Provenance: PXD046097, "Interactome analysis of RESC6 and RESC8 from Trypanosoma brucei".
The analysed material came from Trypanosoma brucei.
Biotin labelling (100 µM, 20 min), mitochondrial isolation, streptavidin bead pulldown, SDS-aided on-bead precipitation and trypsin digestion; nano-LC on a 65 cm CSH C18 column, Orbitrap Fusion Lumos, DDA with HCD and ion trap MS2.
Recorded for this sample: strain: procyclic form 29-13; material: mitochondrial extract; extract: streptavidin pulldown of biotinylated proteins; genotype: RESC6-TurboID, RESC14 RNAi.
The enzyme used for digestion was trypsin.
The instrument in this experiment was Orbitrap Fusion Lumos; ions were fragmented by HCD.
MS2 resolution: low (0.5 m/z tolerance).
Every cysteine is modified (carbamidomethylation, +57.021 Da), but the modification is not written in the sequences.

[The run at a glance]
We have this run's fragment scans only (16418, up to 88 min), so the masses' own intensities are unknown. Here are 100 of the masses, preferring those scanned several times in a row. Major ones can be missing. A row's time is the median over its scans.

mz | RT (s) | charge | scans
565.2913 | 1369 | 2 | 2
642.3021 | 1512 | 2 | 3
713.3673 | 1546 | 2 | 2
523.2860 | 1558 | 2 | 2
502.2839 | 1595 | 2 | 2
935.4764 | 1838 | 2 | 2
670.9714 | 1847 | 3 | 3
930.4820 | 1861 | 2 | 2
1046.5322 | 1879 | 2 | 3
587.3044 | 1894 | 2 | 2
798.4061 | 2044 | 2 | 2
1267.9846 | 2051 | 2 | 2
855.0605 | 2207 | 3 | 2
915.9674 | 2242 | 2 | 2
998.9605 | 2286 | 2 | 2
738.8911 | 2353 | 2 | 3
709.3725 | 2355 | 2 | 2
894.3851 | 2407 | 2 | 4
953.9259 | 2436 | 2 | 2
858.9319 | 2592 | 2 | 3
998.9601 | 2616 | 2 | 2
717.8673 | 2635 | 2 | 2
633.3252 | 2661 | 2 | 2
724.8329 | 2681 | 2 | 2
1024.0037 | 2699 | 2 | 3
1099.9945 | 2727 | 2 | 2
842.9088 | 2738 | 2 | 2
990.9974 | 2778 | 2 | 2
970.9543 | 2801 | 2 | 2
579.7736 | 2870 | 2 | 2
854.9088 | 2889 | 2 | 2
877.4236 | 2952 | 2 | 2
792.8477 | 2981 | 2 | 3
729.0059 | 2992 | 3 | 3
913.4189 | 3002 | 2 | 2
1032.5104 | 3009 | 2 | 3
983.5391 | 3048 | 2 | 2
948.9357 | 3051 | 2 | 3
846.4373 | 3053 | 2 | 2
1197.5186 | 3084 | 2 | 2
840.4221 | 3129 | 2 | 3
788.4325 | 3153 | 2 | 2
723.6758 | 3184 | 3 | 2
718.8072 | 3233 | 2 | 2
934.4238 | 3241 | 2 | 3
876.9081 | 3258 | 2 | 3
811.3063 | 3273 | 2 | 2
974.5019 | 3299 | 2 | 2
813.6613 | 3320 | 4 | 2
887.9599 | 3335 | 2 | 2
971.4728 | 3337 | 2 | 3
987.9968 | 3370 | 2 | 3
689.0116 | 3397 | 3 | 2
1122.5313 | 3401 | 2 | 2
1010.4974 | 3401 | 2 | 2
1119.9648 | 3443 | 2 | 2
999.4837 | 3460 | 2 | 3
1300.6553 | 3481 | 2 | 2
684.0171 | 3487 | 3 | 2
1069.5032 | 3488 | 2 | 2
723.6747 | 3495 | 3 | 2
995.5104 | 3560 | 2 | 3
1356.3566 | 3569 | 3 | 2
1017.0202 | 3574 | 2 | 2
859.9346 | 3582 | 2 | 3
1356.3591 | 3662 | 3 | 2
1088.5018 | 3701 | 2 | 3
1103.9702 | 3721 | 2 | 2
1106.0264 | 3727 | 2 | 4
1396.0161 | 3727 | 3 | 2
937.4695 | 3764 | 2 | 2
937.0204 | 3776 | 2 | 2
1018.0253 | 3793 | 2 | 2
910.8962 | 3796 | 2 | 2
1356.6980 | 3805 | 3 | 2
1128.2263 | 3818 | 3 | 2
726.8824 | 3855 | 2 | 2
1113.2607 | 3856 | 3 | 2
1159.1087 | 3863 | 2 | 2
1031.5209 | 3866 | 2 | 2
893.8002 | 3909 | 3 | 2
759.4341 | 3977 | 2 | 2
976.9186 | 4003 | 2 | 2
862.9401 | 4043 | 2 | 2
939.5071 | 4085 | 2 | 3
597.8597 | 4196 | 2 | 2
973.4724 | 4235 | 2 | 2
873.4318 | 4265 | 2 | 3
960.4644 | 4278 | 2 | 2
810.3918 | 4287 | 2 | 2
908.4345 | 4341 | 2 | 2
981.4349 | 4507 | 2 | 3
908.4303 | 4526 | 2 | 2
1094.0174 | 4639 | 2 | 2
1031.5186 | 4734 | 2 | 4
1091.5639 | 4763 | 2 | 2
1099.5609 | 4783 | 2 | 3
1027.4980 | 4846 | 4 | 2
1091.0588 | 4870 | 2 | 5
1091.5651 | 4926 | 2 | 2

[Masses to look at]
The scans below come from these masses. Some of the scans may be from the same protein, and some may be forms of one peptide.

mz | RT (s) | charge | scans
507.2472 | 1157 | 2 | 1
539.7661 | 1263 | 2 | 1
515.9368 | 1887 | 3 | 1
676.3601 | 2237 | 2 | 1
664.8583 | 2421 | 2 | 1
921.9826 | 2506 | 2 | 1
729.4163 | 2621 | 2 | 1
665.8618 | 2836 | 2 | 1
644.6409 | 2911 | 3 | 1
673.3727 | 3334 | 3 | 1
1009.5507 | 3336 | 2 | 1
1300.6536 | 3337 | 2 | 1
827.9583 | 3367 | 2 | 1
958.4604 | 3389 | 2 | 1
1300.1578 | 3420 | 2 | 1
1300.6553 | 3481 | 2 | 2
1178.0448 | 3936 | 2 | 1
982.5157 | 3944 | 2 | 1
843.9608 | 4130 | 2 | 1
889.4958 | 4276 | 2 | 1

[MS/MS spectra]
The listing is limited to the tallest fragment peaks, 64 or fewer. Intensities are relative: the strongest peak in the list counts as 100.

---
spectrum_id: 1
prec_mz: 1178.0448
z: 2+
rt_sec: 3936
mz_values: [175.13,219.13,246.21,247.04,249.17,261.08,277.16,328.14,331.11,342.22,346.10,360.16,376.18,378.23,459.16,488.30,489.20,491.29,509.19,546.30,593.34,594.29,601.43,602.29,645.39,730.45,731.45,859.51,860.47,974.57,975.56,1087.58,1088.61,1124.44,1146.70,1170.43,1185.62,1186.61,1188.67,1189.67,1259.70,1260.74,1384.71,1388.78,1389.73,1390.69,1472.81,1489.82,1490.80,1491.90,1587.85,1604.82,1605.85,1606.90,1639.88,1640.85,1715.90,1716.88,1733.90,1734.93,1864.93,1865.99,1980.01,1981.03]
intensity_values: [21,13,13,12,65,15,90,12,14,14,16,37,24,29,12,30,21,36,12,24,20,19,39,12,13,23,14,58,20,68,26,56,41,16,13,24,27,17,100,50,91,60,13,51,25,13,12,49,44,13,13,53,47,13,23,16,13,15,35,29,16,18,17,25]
Fragment assignments:
mz,ion
175.13,y1
246.21,y2
360.16,y3
488.30,y4
601.43,y5
730.45,y6
859.51,y7
974.57,y8
1087.58,y9
1188.67,y10
1259.70,y11
1388.78,y12
1489.82,y13
1604.82,y14
1733.90,y15
1864.93,y16
1980.01,y17
277.16,b2
376.18,b3
491.29,b4
342.22,y3-H2O
1472.81,y13-NH3
1587.85,y14-NH3
1715.90,y15-H2O
1716.88,y15-NH3
249.17,a2
602.29,y5 iso1
731.45,y6 iso1
860.47,y7 iso1
975.56,y8 iso1
1088.61,y9 iso1
1189.67,y10 iso1
1260.74,y11 iso1
1389.73,y12 iso1
1490.80,y13 iso1
1605.85,y14 iso1
1734.93,y15 iso1
1865.99,y16 iso1
Sequences that fit:
1) IYVDMEDTEATLDEELQNAR (high)
From: Uncharacterized protein (Tb10.61.0540, Q387T8)

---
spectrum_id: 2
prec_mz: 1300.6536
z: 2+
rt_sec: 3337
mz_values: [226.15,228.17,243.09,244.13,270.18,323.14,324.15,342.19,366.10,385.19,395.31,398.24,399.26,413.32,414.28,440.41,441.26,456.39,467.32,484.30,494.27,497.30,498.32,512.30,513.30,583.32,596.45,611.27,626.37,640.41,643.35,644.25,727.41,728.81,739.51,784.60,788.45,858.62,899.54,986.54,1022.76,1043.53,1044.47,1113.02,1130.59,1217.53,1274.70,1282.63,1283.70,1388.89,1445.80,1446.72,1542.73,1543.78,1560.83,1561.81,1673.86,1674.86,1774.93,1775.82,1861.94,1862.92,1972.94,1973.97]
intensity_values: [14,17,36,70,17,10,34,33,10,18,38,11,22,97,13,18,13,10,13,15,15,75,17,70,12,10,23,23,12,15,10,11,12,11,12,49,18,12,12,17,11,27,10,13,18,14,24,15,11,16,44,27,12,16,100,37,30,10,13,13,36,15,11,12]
Fragment assignments:
mz,ion
244.13,y2
440.41,y4
497.30,y5
596.45,y6
727.41,y7
784.60,y8
899.54,y9
986.54,y10
1043.53,y11
1130.59,y12
1217.53,y13
1274.70,y14
1388.89,y15
1445.80,y16
1560.83,y17
1673.86,y18
1774.93,y19
1861.94,y20
243.09,b2
342.19,b3
413.32,b4
512.30,b5
611.27,b6
739.51,b7
1542.73,y17-H2O
1543.78,y17-NH3
1972.94,y21-NH3
324.15,b3-H2O
395.31,b4-H2O
494.27,b5-H2O
1022.76,b10-H2O
385.19,a4
484.30,a5
583.32,a6
226.15,y2-H2O or b2-NH3
414.28,b4 iso1
498.32,y5 iso1
513.30,b5 iso1
1044.47,y11 iso1
1446.72,y16 iso1
1561.81,y17 iso1
1674.86,y18 iso1
1775.82,y19 iso1
1862.92,y20 iso1
1973.97,y21-NH3 iso1
Sequences that fit:
1) ELVAVVQSTLN[Deamidated]GNGSSGSDGMVGPVPK (medium)
2) ELVAVVQSTLNGN[Deamidated]GSSGSDGMVGPVPK (very low)
The doubt is over which residue is modified.
From: Prokaryotic-type class I peptide chain release factors domain-containing protein (Tb10.70.7440, Q38CG3)

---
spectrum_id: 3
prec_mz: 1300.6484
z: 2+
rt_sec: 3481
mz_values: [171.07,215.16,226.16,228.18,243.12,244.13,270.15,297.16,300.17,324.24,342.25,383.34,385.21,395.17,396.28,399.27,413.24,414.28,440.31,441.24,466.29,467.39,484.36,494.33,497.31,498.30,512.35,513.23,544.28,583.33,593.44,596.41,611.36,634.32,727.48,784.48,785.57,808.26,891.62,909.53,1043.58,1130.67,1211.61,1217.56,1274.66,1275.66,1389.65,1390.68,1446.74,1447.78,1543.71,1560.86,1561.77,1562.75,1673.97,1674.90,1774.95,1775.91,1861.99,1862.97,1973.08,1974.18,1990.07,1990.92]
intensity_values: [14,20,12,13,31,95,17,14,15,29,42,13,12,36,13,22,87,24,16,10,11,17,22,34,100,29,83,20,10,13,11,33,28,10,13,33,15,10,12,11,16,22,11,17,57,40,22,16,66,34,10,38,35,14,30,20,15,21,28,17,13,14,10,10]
Fragment assignments:
mz,ion
244.13,y2
440.31,y4
497.31,y5
596.41,y6
727.48,y7
784.48,y8
1043.58,y11
1130.67,y12
1217.56,y13
1274.66,y14
1389.65,y15
1446.74,y16
1560.86,y17
1673.97,y18
1774.95,y19
1861.99,y20
1990.07,y21
243.12,b2
342.25,b3
413.24,b4
512.35,b5
611.36,b6
1211.61,b12
226.16,y2-H2O
1543.71,y17-NH3
324.24,b3-H2O
395.17,b4-H2O
494.33,b5-H2O
593.44,b6-H2O
909.53,b9-H2O
215.16,a2
385.21,a4
484.36,a5
583.33,a6
396.28,b4-H2O iso1
414.28,b4 iso1
498.30,y5 iso1
513.23,b5 iso1
785.57,y8 iso1
1275.66,y14 iso1
1390.68,y15 iso1
1447.78,y16 iso1
1561.77,y17 iso1
1674.90,y18 iso1
1862.97,y20 iso1
1990.92,y21 iso1
Sequences that fit:
1) ELVAVVQSTLNGN[Deamidated]GSSGSDGMVGPVPK (fairly high)
From: Prokaryotic-type class I peptide chain release factors domain-containing protein (Tb10.70.7440, Q38CG3)

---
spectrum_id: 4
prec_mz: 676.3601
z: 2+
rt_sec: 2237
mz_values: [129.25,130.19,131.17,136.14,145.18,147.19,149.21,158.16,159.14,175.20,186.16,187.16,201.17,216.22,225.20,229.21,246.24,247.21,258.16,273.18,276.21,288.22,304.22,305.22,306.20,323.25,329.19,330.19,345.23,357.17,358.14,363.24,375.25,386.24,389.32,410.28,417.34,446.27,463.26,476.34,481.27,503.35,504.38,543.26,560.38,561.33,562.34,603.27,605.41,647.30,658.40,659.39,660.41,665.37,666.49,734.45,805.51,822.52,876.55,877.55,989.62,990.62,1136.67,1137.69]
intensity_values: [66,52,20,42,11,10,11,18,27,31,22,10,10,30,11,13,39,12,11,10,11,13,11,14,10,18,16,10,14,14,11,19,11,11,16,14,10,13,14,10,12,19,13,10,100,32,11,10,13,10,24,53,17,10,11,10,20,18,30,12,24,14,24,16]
Fragment assignments:
mz,ion
147.19,y1
276.21,y2
389.32,y3
504.38,y4
605.41,y5
734.45,y6
805.51,y7
876.55,y8
989.62,y9
1136.67,y10
216.22,b2
363.24,b3
476.34,b4
129.25,y1-H2O
345.23,b3-H2O
877.55,y8 iso1
990.62,y9 iso1
1137.69,y10 iso1
Sequences that fit:
1) SKFLAAETDLEK (high)
From: Prokaryotic-type class I peptide chain release factors domain-containing protein (Tb10.70.7440, Q38CG3)

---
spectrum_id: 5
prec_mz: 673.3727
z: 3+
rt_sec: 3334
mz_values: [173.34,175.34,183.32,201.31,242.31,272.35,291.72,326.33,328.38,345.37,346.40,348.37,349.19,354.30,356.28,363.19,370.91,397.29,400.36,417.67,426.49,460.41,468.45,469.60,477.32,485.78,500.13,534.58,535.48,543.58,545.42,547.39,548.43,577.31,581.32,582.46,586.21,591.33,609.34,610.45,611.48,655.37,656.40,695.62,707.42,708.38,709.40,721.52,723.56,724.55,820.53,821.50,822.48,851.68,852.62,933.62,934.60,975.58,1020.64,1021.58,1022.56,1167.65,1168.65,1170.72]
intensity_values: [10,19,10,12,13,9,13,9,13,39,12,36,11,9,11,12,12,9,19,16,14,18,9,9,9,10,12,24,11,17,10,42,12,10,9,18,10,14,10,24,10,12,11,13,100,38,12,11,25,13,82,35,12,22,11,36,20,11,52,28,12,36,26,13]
Fragment assignments:
mz,ion
175.34,y1
345.37,y3
173.34,y3^2
460.41,y4
547.39,y5
707.42,y6
354.30,y6^2
820.53,y7
933.62,y8
1020.64,y9
1167.65,y10
400.36,b3
610.45,b5
723.56,b6
851.68,b7
426.49,b7^2
500.13,b8^2
543.58,b9^2
534.58,b9-H2O^2
582.46,a5
695.62,a6
548.43,y5 iso1
611.48,b5 iso1
708.38,y6 iso1
724.55,b6 iso1
821.50,y7 iso1
852.62,b7 iso1
934.60,y8 iso1
1021.58,y9 iso1
1168.65,y10 iso1
Sequences that fit:
1) KRDPLLQFSLLCSDVAR (high)
From: Prokaryotic-type class I peptide chain release factors domain-containing protein (Tb10.70.7440, Q38CG3)

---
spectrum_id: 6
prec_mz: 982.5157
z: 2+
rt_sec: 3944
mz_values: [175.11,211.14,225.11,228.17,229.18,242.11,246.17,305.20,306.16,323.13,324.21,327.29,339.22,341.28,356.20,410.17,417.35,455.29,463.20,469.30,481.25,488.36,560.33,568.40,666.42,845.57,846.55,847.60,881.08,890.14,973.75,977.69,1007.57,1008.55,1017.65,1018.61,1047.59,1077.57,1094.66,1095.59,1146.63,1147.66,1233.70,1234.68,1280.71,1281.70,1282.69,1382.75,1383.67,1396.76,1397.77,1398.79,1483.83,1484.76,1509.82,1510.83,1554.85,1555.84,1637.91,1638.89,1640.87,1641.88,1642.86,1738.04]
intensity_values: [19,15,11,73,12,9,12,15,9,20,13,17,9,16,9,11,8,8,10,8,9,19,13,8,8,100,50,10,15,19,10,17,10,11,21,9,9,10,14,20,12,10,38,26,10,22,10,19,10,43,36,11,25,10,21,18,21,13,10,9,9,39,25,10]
Fragment assignments:
mz,ion
175.11,y1
417.35,y3
488.36,y4
845.57,y7
1017.65,y9
1146.63,y10
1233.70,y11
1396.76,y12
1509.82,y13
1637.91,y14
228.17,b2
327.29,b3
455.29,b4
568.40,b5
211.14,b2-NH3
973.75,precursor-H2O^2
846.55,y7 iso1
1018.61,y9 iso1
1147.66,y10 iso1
1234.68,y11 iso1
1397.77,y12 iso1
1510.83,y13 iso1
1638.89,y14 iso1
Sequences that fit:
1) VQVQLYSEGDPFIALER (high)
From: Procyclic form surface glycoprotein (Tb10.26.0790, Q389L7)

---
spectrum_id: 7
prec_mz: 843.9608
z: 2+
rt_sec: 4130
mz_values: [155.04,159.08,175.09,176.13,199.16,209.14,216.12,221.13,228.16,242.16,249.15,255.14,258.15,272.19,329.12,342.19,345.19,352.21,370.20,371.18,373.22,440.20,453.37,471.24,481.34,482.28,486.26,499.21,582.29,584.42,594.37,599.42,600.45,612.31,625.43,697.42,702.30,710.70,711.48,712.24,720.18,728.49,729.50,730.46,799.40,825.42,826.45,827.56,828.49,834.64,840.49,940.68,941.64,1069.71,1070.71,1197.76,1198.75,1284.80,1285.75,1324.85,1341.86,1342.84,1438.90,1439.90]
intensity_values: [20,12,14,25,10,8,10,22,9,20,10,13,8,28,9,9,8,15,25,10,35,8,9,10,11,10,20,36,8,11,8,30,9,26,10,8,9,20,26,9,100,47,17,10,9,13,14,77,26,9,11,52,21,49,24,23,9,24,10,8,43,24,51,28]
Fragment assignments:
mz,ion
175.09,y1
272.19,y2
373.22,y3
486.26,y4
599.42,y5
728.49,y6
827.56,y7
940.68,y8
1069.71,y9
1197.76,y10
1284.80,y11
1341.86,y12
1438.90,y13
720.18,y13^2
249.15,b2
255.14,y2-NH3
711.48,y6-NH3
221.13,a2
600.45,y5 iso1
729.50,y6 iso1
828.49,y7 iso1
941.64,y8 iso1
1070.71,y9 iso1
1198.75,y10 iso1
1285.75,y11 iso1
1342.84,y12 iso1
1439.90,y13 iso1
Sequences that fit:
1) FTPGSQEIVELLTPR (high)
From: Uncharacterized protein (Tb07.27E10.330, Q57ZH8)

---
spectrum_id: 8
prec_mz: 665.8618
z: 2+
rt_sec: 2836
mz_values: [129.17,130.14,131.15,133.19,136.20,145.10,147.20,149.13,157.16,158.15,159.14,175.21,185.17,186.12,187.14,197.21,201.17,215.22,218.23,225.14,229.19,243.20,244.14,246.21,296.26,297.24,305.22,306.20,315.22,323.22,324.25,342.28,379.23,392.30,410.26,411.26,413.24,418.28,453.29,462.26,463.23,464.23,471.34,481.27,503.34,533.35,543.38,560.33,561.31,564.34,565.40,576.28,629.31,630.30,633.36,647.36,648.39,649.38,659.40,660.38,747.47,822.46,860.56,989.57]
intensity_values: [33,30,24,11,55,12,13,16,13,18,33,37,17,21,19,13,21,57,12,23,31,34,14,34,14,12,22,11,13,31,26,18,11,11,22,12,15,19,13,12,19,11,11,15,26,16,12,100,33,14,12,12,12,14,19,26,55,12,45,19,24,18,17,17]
Fragment assignments:
mz,ion
147.20,y1
218.23,y2
418.28,y4
533.35,y5
648.39,y6
747.47,y7
860.56,y8
989.57,y9
243.20,b2
342.28,b3
471.34,b4
129.17,y1-H2O
201.17,y2-NH3
225.14,b2-H2O
453.29,b4-H2O
215.22,a2
649.38,y6 iso1
Sequences that fit:
1) EIVELVN[Deamidated]DTVAK (high)
From: Prokaryotic-type class I peptide chain release factors domain-containing protein (Tb10.70.7440, Q38CG3)

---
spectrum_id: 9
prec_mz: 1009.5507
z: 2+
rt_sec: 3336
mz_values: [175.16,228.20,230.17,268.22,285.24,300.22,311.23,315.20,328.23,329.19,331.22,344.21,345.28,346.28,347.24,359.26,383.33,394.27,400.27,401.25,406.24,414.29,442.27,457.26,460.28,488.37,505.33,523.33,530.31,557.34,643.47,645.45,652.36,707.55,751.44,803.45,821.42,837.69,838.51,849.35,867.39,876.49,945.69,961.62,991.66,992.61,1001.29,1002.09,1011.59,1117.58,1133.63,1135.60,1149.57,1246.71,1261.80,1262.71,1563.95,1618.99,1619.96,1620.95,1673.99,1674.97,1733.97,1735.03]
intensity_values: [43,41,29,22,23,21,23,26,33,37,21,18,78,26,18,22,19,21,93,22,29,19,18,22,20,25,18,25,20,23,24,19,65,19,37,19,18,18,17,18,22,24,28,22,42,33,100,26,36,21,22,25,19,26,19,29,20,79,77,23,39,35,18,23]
The same neutral mass as scan 5, at another charge and at about the same time. The peaks in common include scan 5's b3, y1, y3, y4 and y6.
Fragment assignments:
mz,ion
175.16,y1
345.28,y3
460.28,y4
707.55,y6
1618.99,y14
1733.97,y15
945.69,y16^2
285.24,b2
400.27,b3
1673.99,b14
837.69,b14^2
228.20,y2-H2O
328.23,y3-NH3
442.27,y4-H2O
530.31,y5-NH3
803.45,y7-NH3
1149.57,y10-H2O
268.22,b2-NH3
383.33,b3-NH3
401.25,b3 iso1
1619.96,y14 iso1
1674.97,b14 iso1
1735.03,y15 iso1
Sequences that fit:
1) KRDPLLQFSLLCSDVAR (fairly high)
From: Prokaryotic-type class I peptide chain release factors domain-containing protein (Tb10.70.7440, Q38CG3)

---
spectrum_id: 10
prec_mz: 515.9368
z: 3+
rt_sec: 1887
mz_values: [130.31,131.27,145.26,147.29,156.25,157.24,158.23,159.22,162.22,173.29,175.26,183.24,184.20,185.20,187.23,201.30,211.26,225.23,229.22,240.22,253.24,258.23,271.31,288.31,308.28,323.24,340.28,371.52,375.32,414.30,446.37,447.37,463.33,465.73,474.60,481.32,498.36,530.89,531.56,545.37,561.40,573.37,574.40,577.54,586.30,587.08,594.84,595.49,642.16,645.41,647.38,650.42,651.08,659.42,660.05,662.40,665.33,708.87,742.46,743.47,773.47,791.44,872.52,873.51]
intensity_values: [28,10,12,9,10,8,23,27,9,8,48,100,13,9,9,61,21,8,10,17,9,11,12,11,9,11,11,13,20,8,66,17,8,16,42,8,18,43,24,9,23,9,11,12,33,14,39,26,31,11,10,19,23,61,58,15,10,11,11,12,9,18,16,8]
Fragment assignments:
mz,ion
175.26,y1
288.31,y2
375.32,y3
446.37,y4
561.40,y5
662.40,y6
791.44,y7
474.60,y8^2
530.89,y9^2
594.84,y10^2
659.42,y11^2
708.87,y12^2
229.22,b2
586.30,b10^2
645.41,y6-NH3
577.54,b10-H2O^2
201.30,a2
447.37,y4 iso1
Sequences that fit:
1) EVEQLRETDASLR (high)
From: Prokaryotic-type class I peptide chain release factors domain-containing protein (Tb10.70.7440, Q38CG3)

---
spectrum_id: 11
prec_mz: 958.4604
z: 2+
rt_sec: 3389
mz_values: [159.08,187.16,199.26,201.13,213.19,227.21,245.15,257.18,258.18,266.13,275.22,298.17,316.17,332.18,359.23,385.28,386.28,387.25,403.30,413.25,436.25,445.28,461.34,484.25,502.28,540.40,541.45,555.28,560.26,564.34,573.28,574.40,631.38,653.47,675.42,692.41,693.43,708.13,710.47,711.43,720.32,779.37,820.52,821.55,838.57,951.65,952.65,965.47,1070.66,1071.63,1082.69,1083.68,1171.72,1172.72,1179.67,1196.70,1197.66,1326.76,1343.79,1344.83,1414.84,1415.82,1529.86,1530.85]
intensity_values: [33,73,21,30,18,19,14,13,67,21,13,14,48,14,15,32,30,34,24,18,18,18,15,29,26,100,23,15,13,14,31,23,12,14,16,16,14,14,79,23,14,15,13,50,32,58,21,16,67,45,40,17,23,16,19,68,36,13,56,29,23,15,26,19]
Fragment assignments:
mz,ion
275.22,y2
403.30,y3
540.40,y4
653.47,y5
710.47,y6
838.57,y7
951.65,y8
1082.69,y9
1196.70,y10
1343.79,y11
1414.84,y12
708.13,y12^2
1529.86,y13
187.16,b2
258.18,b3
387.25,b4
502.28,b5
573.28,b6
720.32,b7
965.47,b9
257.18,y2-H2O
385.28,y3-H2O
820.52,y7-H2O
1179.67,y10-NH3
1326.76,y11-NH3
484.25,b5-H2O
555.28,b6-H2O
159.08,a2
359.23,a4
692.41,a7
821.55,b15^2 or y7-NH3
541.45,y4 iso1
711.43,y6 iso1
952.65,y8 iso1
1083.68,y9 iso1
1197.66,y10 iso1
1344.83,y11 iso1
1415.82,y12 iso1
1530.85,y13 iso1
Sequences that fit:
1) DAAEDAFNMLQGIHQQK (high)
From: Prokaryotic-type class I peptide chain release factors domain-containing protein (Tb10.70.7440, Q38CG3)

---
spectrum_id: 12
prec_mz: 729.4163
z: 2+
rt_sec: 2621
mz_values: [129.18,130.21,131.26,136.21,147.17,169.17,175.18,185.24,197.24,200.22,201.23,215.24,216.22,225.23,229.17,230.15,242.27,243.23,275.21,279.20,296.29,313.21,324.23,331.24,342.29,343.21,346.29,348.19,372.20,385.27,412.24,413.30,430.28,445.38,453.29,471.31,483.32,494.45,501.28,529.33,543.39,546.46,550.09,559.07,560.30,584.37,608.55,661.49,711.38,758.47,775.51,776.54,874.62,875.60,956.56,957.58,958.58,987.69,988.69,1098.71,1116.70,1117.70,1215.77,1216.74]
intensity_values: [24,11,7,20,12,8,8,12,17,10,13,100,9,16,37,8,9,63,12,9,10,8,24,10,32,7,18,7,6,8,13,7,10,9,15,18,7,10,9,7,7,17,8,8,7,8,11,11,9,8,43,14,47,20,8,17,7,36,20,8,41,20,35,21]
Relative to scan 8, this peptide measures about 127.11 Da heavier. Shared peaks include scan 8's b2, b3, b4 and y1. Moved by the same mass: scan 8's y6 to 775.51 (y7 here), y7 to 874.62 (y8 here), y8 to 987.69 (y9 here), y9 to 1116.70 (y10 here).
Fragment assignments:
mz,ion
147.17,y1
275.21,y2
346.29,y3
445.38,y4
546.46,y5
661.49,y6
331.24,y6^2
775.51,y7
874.62,y8
987.69,y9
494.45,y9^2
1116.70,y10
559.07,y10^2
1215.77,y11
608.55,y11^2
243.23,b2
342.29,b3
471.31,b4
584.37,b5
129.18,y1-H2O
529.33,y5-NH3
758.47,y7-NH3
1098.71,y10-H2O
550.09,y10-H2O^2
225.23,b2-H2O
324.23,b3-H2O
453.29,b4-H2O
215.24,a2
776.54,y7 iso1
875.60,y8 iso1
988.69,y9 iso1
1117.70,y10 iso1
1216.74,y11 iso1
Sequences that fit:
1) EIVELVNDTVAKK (high)
From: Prokaryotic-type class I peptide chain release factors domain-containing protein (Tb10.70.7440, Q38CG3)

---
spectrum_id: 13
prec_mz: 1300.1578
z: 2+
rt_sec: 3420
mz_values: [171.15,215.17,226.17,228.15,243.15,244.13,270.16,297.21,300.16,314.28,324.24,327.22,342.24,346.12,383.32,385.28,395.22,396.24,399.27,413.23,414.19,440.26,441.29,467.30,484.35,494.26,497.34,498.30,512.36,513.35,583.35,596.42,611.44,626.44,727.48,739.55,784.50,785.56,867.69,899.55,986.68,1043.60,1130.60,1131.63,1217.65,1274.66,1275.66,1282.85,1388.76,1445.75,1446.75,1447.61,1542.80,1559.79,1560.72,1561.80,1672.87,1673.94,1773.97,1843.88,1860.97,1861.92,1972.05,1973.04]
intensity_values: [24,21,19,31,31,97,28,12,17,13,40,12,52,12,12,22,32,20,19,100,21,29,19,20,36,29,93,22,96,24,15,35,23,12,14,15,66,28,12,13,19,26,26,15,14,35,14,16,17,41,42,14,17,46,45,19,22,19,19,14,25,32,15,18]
Against scan 3, this peptide measures about 0.98 Da lighter. The peaks in common include scan 3's y5, y6, y7, y8, y11, y12, y13 and y14.
Fragment assignments:
mz,ion
244.13,y2
440.26,y4
497.34,y5
596.42,y6
727.48,y7
784.50,y8
899.55,y9
986.68,y10
1043.60,y11
1130.60,y12
1217.65,y13
1274.66,y14
1388.76,y15
1445.75,y16
1559.79,y17
1672.87,y18
1773.97,y19
1860.97,y20
243.15,b2
342.24,b3
413.23,b4
512.36,b5
611.44,b6
739.55,b7
226.17,y2-H2O
1542.80,y17-NH3
1843.88,y20-NH3
1972.05,y21-NH3
324.24,b3-H2O
395.22,b4-H2O
494.26,b5-H2O
215.17,a2
314.28,a3
385.28,a4
484.35,a5
583.35,a6
414.19,b4 iso1
498.30,y5 iso1
513.35,b5 iso1
785.56,y8 iso1
1131.63,y12 iso1
1275.66,y14 iso1
1446.75,y16 iso1
1560.72,y17 iso1
1673.94,y18 iso1
1861.92,y20 iso1
1973.04,y21-NH3 iso1
Sequences that fit:
1) ELVAVVQSTLNGNGSSGSDGMVGPVPK (high)
From: Prokaryotic-type class I peptide chain release factors domain-containing protein (Tb10.70.7440, Q38CG3)

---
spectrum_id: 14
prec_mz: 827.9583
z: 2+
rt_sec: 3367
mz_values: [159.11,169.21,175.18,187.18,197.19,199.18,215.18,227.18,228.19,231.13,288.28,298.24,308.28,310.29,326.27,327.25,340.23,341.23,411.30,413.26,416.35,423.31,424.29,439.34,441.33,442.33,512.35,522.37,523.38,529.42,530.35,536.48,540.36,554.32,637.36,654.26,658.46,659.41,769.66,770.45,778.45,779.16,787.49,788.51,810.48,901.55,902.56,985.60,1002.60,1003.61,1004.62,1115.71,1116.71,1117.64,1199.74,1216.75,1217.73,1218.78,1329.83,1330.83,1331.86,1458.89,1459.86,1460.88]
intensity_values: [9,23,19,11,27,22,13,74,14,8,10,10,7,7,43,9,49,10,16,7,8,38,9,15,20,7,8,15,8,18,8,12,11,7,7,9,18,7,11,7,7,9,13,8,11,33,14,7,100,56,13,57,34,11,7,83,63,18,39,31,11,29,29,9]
Fragment assignments:
mz,ion
175.18,y1
288.28,y2
416.35,y3
529.42,y4
658.46,y5
787.49,y6
901.55,y7
1002.60,y8
1115.71,y9
1216.75,y10
1329.83,y11
1458.89,y12
778.45,y13^2
197.19,b2
326.27,b3
439.34,b4
540.36,b5
985.60,y8-NH3
1199.74,y10-NH3
308.28,b3-H2O
522.37,b5-H2O
169.21,a2
298.24,a3
411.30,a4
512.35,a5 or y4-NH3
530.35,y4 iso1
659.41,y5 iso1
788.51,y6 iso1
902.56,y7 iso1
1003.61,y8 iso1
1116.71,y9 iso1
1217.73,y10 iso1
1330.83,y11 iso1
1459.86,y12 iso1
Sequences that fit:
1) VPELTITNEELQLR (high)
From: Uncharacterized protein (Tb07.27E10.330, Q57ZH8)

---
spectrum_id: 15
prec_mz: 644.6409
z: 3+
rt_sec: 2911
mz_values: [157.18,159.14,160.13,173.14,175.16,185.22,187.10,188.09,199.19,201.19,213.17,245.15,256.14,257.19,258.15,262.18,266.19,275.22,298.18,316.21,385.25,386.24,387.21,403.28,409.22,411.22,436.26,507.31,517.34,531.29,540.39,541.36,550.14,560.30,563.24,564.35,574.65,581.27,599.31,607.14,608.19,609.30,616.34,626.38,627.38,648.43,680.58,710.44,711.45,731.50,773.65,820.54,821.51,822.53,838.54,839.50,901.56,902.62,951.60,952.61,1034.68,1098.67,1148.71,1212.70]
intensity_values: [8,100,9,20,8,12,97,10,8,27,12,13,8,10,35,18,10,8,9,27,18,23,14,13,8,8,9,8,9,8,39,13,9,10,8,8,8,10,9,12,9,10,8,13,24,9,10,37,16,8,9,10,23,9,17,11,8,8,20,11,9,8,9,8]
Relative to scan 11, the neutral mass is about 15.99 Da heavier. The peaks in common include that scan's b2, b3, y2, y3, y4, y6, y7 and y8. Moved by the same mass: scan 11's y9 to 1098.67, y10 to 1212.70.
Fragment assignments:
mz,ion
275.22,y2
403.28,y3
540.39,y4
710.44,y6
838.54,y7
951.60,y8
1098.67,y9
550.14,y9^2
1212.70,y10
607.14,y10^2
680.58,y11^2
773.65,y13^2
187.10,b2
258.15,b3
257.19,y2-H2O
385.25,y3-H2O
386.24,y3-NH3
821.51,y7-NH3
159.14,a2
820.54,y7-H2O or b15-H2O^2
541.36,y4 iso1
711.45,y6 iso1
822.53,y7-NH3 iso1
839.50,y7 iso1
952.61,y8 iso1
Sequences that fit:
1) DAAEDAFNM[Oxidation]LQGIHQQK (high)
From: Prokaryotic-type class I peptide chain release factors domain-containing protein (Tb10.70.7440, Q38CG3)

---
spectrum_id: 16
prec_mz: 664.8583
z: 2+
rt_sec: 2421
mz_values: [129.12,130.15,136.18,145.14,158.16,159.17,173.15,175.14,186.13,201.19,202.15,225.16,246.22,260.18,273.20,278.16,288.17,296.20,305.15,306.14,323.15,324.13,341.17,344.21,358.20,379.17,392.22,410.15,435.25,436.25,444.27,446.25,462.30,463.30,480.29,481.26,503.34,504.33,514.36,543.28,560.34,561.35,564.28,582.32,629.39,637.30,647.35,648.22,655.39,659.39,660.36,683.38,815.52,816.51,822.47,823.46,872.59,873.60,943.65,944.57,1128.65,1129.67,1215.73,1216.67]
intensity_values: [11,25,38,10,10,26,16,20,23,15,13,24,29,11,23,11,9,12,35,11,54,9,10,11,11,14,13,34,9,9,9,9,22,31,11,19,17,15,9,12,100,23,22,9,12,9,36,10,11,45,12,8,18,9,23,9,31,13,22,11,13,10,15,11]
Fragment assignments:
mz,ion
260.18,y2
815.52,y7
872.59,y8
943.65,y9
1128.65,y12
1215.73,y13
201.19,b2
514.36,b7
129.12,y1-H2O
130.15,y1-NH3
463.30,y9-H2O^2
173.15,a2
358.20,a5
816.51,y7 iso1
873.60,y8 iso1
944.57,y9 iso1
1129.67,y12 iso1
1216.67,y13 iso1
Sequences that fit:
1) ISGGAAGPTIDELK (high)
From: Prokaryotic-type class I peptide chain release factors domain-containing protein (Tb10.70.7440, Q38CG3)

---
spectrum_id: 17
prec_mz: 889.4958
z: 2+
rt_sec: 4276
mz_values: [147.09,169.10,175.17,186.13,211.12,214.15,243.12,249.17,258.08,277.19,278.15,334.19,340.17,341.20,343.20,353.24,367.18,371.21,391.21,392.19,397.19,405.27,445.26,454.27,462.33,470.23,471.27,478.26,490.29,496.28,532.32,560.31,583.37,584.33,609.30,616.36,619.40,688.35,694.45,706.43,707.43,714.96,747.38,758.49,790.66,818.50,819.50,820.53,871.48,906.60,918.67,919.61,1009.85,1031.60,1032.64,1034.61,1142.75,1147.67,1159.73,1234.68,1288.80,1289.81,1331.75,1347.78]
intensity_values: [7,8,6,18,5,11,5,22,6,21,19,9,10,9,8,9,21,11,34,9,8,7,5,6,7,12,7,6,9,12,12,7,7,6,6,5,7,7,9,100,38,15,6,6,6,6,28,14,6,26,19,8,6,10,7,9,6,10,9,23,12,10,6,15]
Fragment assignments:
mz,ion
147.09,y1
367.18,y3
496.28,y4
609.30,y5
706.43,y6
819.50,y7
918.67,y8
1031.60,y9
1159.73,y10
1288.80,y11
694.45,y12^2
277.19,b2
391.21,b3
490.29,b4
619.40,b5
747.38,b6
478.26,y4-H2O
688.35,y6-H2O
1142.75,y10-NH3
249.17,a2
462.33,a4
392.19,b3 iso1
707.43,y6 iso1
820.53,y7 iso1
919.61,y8 iso1
1032.64,y9 iso1
1289.81,y11 iso1
Sequences that fit:
1) LYNVEQLVIPLEGYK (high)
From: Uncharacterized protein (Tb08.26A17.860, Q57XB4)

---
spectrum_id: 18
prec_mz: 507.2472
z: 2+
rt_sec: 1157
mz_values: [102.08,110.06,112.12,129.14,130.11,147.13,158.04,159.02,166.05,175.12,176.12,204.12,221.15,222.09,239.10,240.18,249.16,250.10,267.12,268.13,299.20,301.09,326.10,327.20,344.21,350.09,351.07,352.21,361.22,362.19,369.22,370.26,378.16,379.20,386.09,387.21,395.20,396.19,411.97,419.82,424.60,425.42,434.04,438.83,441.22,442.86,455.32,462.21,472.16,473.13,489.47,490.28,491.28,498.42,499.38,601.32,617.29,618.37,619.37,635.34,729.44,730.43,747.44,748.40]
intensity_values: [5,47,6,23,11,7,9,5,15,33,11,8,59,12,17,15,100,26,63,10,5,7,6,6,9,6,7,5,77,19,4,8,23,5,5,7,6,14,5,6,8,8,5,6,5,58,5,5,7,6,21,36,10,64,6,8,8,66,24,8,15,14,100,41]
Fragment assignments:
mz,ion
175.12,y1
361.22,y2
490.28,y3
618.37,y4
747.44,y5
442.86,y6^2
267.12,b2
396.19,b3
158.04,y1-NH3
344.21,y2-NH3
601.32,y4-NH3
729.44,y5-H2O
249.16,b2-H2O
378.16,b3-H2O
635.34,b5-H2O
102.08,a1
239.10,a2
498.42,precursor-H2O^2
110.06,immonium H
362.19,y2 iso1
491.28,y3 iso1
619.37,y4 iso1
748.40,y5 iso1
Sequences that fit:
1) EHEKEWR (high)
From: Prokaryotic-type class I peptide chain release factors domain-containing protein (Tb10.70.7440, Q38CG3)

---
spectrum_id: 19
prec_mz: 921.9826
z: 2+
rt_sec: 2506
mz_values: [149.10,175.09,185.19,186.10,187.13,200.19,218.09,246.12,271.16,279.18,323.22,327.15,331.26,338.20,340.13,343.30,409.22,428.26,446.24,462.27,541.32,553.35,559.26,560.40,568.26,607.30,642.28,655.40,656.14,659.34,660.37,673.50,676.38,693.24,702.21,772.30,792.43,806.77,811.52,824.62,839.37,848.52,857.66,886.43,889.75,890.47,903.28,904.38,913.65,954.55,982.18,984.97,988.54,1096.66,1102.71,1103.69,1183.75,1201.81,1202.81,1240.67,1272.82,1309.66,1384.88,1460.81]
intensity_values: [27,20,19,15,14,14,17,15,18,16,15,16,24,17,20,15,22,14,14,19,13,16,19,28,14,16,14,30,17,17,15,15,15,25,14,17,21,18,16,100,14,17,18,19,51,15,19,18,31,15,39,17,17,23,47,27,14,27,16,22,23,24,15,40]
Fragment assignments:
mz,ion
218.09,y2
331.26,y3
673.50,y6
889.75,y8
988.54,y9
1102.71,y10
1201.81,y11
1272.82,y12
806.77,y16^2
175.09,b2
642.28,b8
954.55,b11
200.19,y2-H2O
1183.75,y11-H2O
553.35,b7-H2O
1103.69,y10 iso1
1202.81,y11 iso1
Sequences that fit:
1) SSGPGGQAVNVSETQIIAK (high)
From: Prokaryotic-type class I peptide chain release factors domain-containing protein (Tb10.70.7440, Q38CG3)

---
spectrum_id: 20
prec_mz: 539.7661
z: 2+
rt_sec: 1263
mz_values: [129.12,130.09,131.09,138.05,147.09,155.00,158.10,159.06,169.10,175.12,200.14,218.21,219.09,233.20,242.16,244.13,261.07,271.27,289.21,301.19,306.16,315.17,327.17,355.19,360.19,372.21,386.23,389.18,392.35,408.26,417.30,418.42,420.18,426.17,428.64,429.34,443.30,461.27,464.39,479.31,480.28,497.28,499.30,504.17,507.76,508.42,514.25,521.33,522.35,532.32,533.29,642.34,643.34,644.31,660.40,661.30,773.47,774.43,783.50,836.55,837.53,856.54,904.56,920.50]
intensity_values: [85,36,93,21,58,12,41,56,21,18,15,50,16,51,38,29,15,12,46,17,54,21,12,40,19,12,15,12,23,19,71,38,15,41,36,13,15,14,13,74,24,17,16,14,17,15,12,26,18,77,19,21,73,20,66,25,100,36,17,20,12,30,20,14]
Fragment assignments:
mz,ion
147.09,y1
218.21,y2
289.21,y3
360.19,y4
417.30,y5
532.32,y6
660.40,y7
773.47,y8
920.50,y9
159.06,b2
306.16,b3
129.12,y1-H2O
200.14,y2-H2O
271.27,y3-H2O
642.34,y7-H2O
131.09,a2
533.29,y6 iso1
661.30,y7 iso1
774.43,y8 iso1
Sequences that fit:
1) SAM[Oxidation]LQDGAAAK (high)
From: Prokaryotic-type class I peptide chain release factors domain-containing protein (Tb10.70.7440, Q38CG3)

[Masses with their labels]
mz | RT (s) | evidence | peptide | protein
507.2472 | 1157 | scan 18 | EHEKEWR | Prokaryotic-type class I peptide chain release factors domain-containing protein (Q38CG3)
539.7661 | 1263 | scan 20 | SAM[Oxidation]LQDGAAAK | Prokaryotic-type class I peptide chain release factors domain-containing protein (Q38CG3)
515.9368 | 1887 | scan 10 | EVEQLRETDASLR | Prokaryotic-type class I peptide chain release factors domain-containing protein (Q38CG3)
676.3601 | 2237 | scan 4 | SKFLAAETDLEK | Prokaryotic-type class I peptide chain release factors domain-containing protein (Q38CG3)
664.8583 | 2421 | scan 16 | ISGGAAGPTIDELK | Prokaryotic-type class I peptide chain release factors domain-containing protein (Q38CG3)
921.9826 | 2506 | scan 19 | SSGPGGQAVNVSETQIIAK | Prokaryotic-type class I peptide chain release factors domain-containing protein (Q38CG3)
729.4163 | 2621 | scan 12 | EIVELVNDTVAKK | Prokaryotic-type class I peptide chain release factors domain-containing protein (Q38CG3)
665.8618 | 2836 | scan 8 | EIVELVN[Deamidated]DTVAK | Prokaryotic-type class I peptide chain release factors domain-containing protein (Q38CG3)
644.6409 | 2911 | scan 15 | DAAEDAFNM[Oxidation]LQGIHQQK | Prokaryotic-type class I peptide chain release factors domain-containing protein (Q38CG3)
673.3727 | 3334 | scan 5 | KRDPLLQFSLLCSDVAR | Prokaryotic-type class I peptide chain release factors domain-containing protein (Q38CG3)
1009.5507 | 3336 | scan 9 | KRDPLLQFSLLCSDVAR | Prokaryotic-type class I peptide chain release factors domain-containing protein (Q38CG3)
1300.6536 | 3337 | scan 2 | ELVAVVQSTLN[Deamidated]GNGSSGSDGMVGPVPK (site uncertain) | Prokaryotic-type class I peptide chain release factors domain-containing protein (Q38CG3)
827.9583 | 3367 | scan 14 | VPELTITNEELQLR | Tb07.27E10.330
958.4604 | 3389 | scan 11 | DAAEDAFNMLQGIHQQK | Prokaryotic-type class I peptide chain release factors domain-containing protein (Q38CG3)
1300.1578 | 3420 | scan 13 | ELVAVVQSTLNGNGSSGSDGMVGPVPK | Prokaryotic-type class I peptide chain release factors domain-containing protein (Q38CG3)
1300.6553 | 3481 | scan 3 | ELVAVVQSTLNGN[Deamidated]GSSGSDGMVGPVPK | Prokaryotic-type class I peptide chain release factors domain-containing protein (Q38CG3)
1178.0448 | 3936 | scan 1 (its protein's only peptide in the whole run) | IYVDMEDTEATLDEELQNAR | Uncharacterized protein (Q387T8) (rests on one peptide)
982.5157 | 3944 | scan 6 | VQVQLYSEGDPFIALER | Procyclic form surface glycoprotein (Q389L7)
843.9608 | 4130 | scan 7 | FTPGSQEIVELLTPR | Tb07.27E10.330
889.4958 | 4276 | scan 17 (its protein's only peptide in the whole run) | LYNVEQLVIPLEGYK | Tb08.26A17.860 (rests on one peptide)

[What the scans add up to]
- Scans 2, 3, 4, 5, 8, 9, 10, 11, 12, 13, 15, 16, 18, 19 and 20: 11 peptides of Prokaryotic-type class I peptide chain release factors domain-containing protein (Tb10.70.7440, Q38CG3). These scans cover residues 169-182, 209-220, 224-236, 258-264, 318-334, 345-361, 368-378, 495-513 and 567-606 of its 632 residues.
- Scans 7 and 14: 2 peptides of Uncharacterized protein (Tb07.27E10.330, Q57ZH8). These scans cover residues 304-317 and 352-366 of its 569 residues.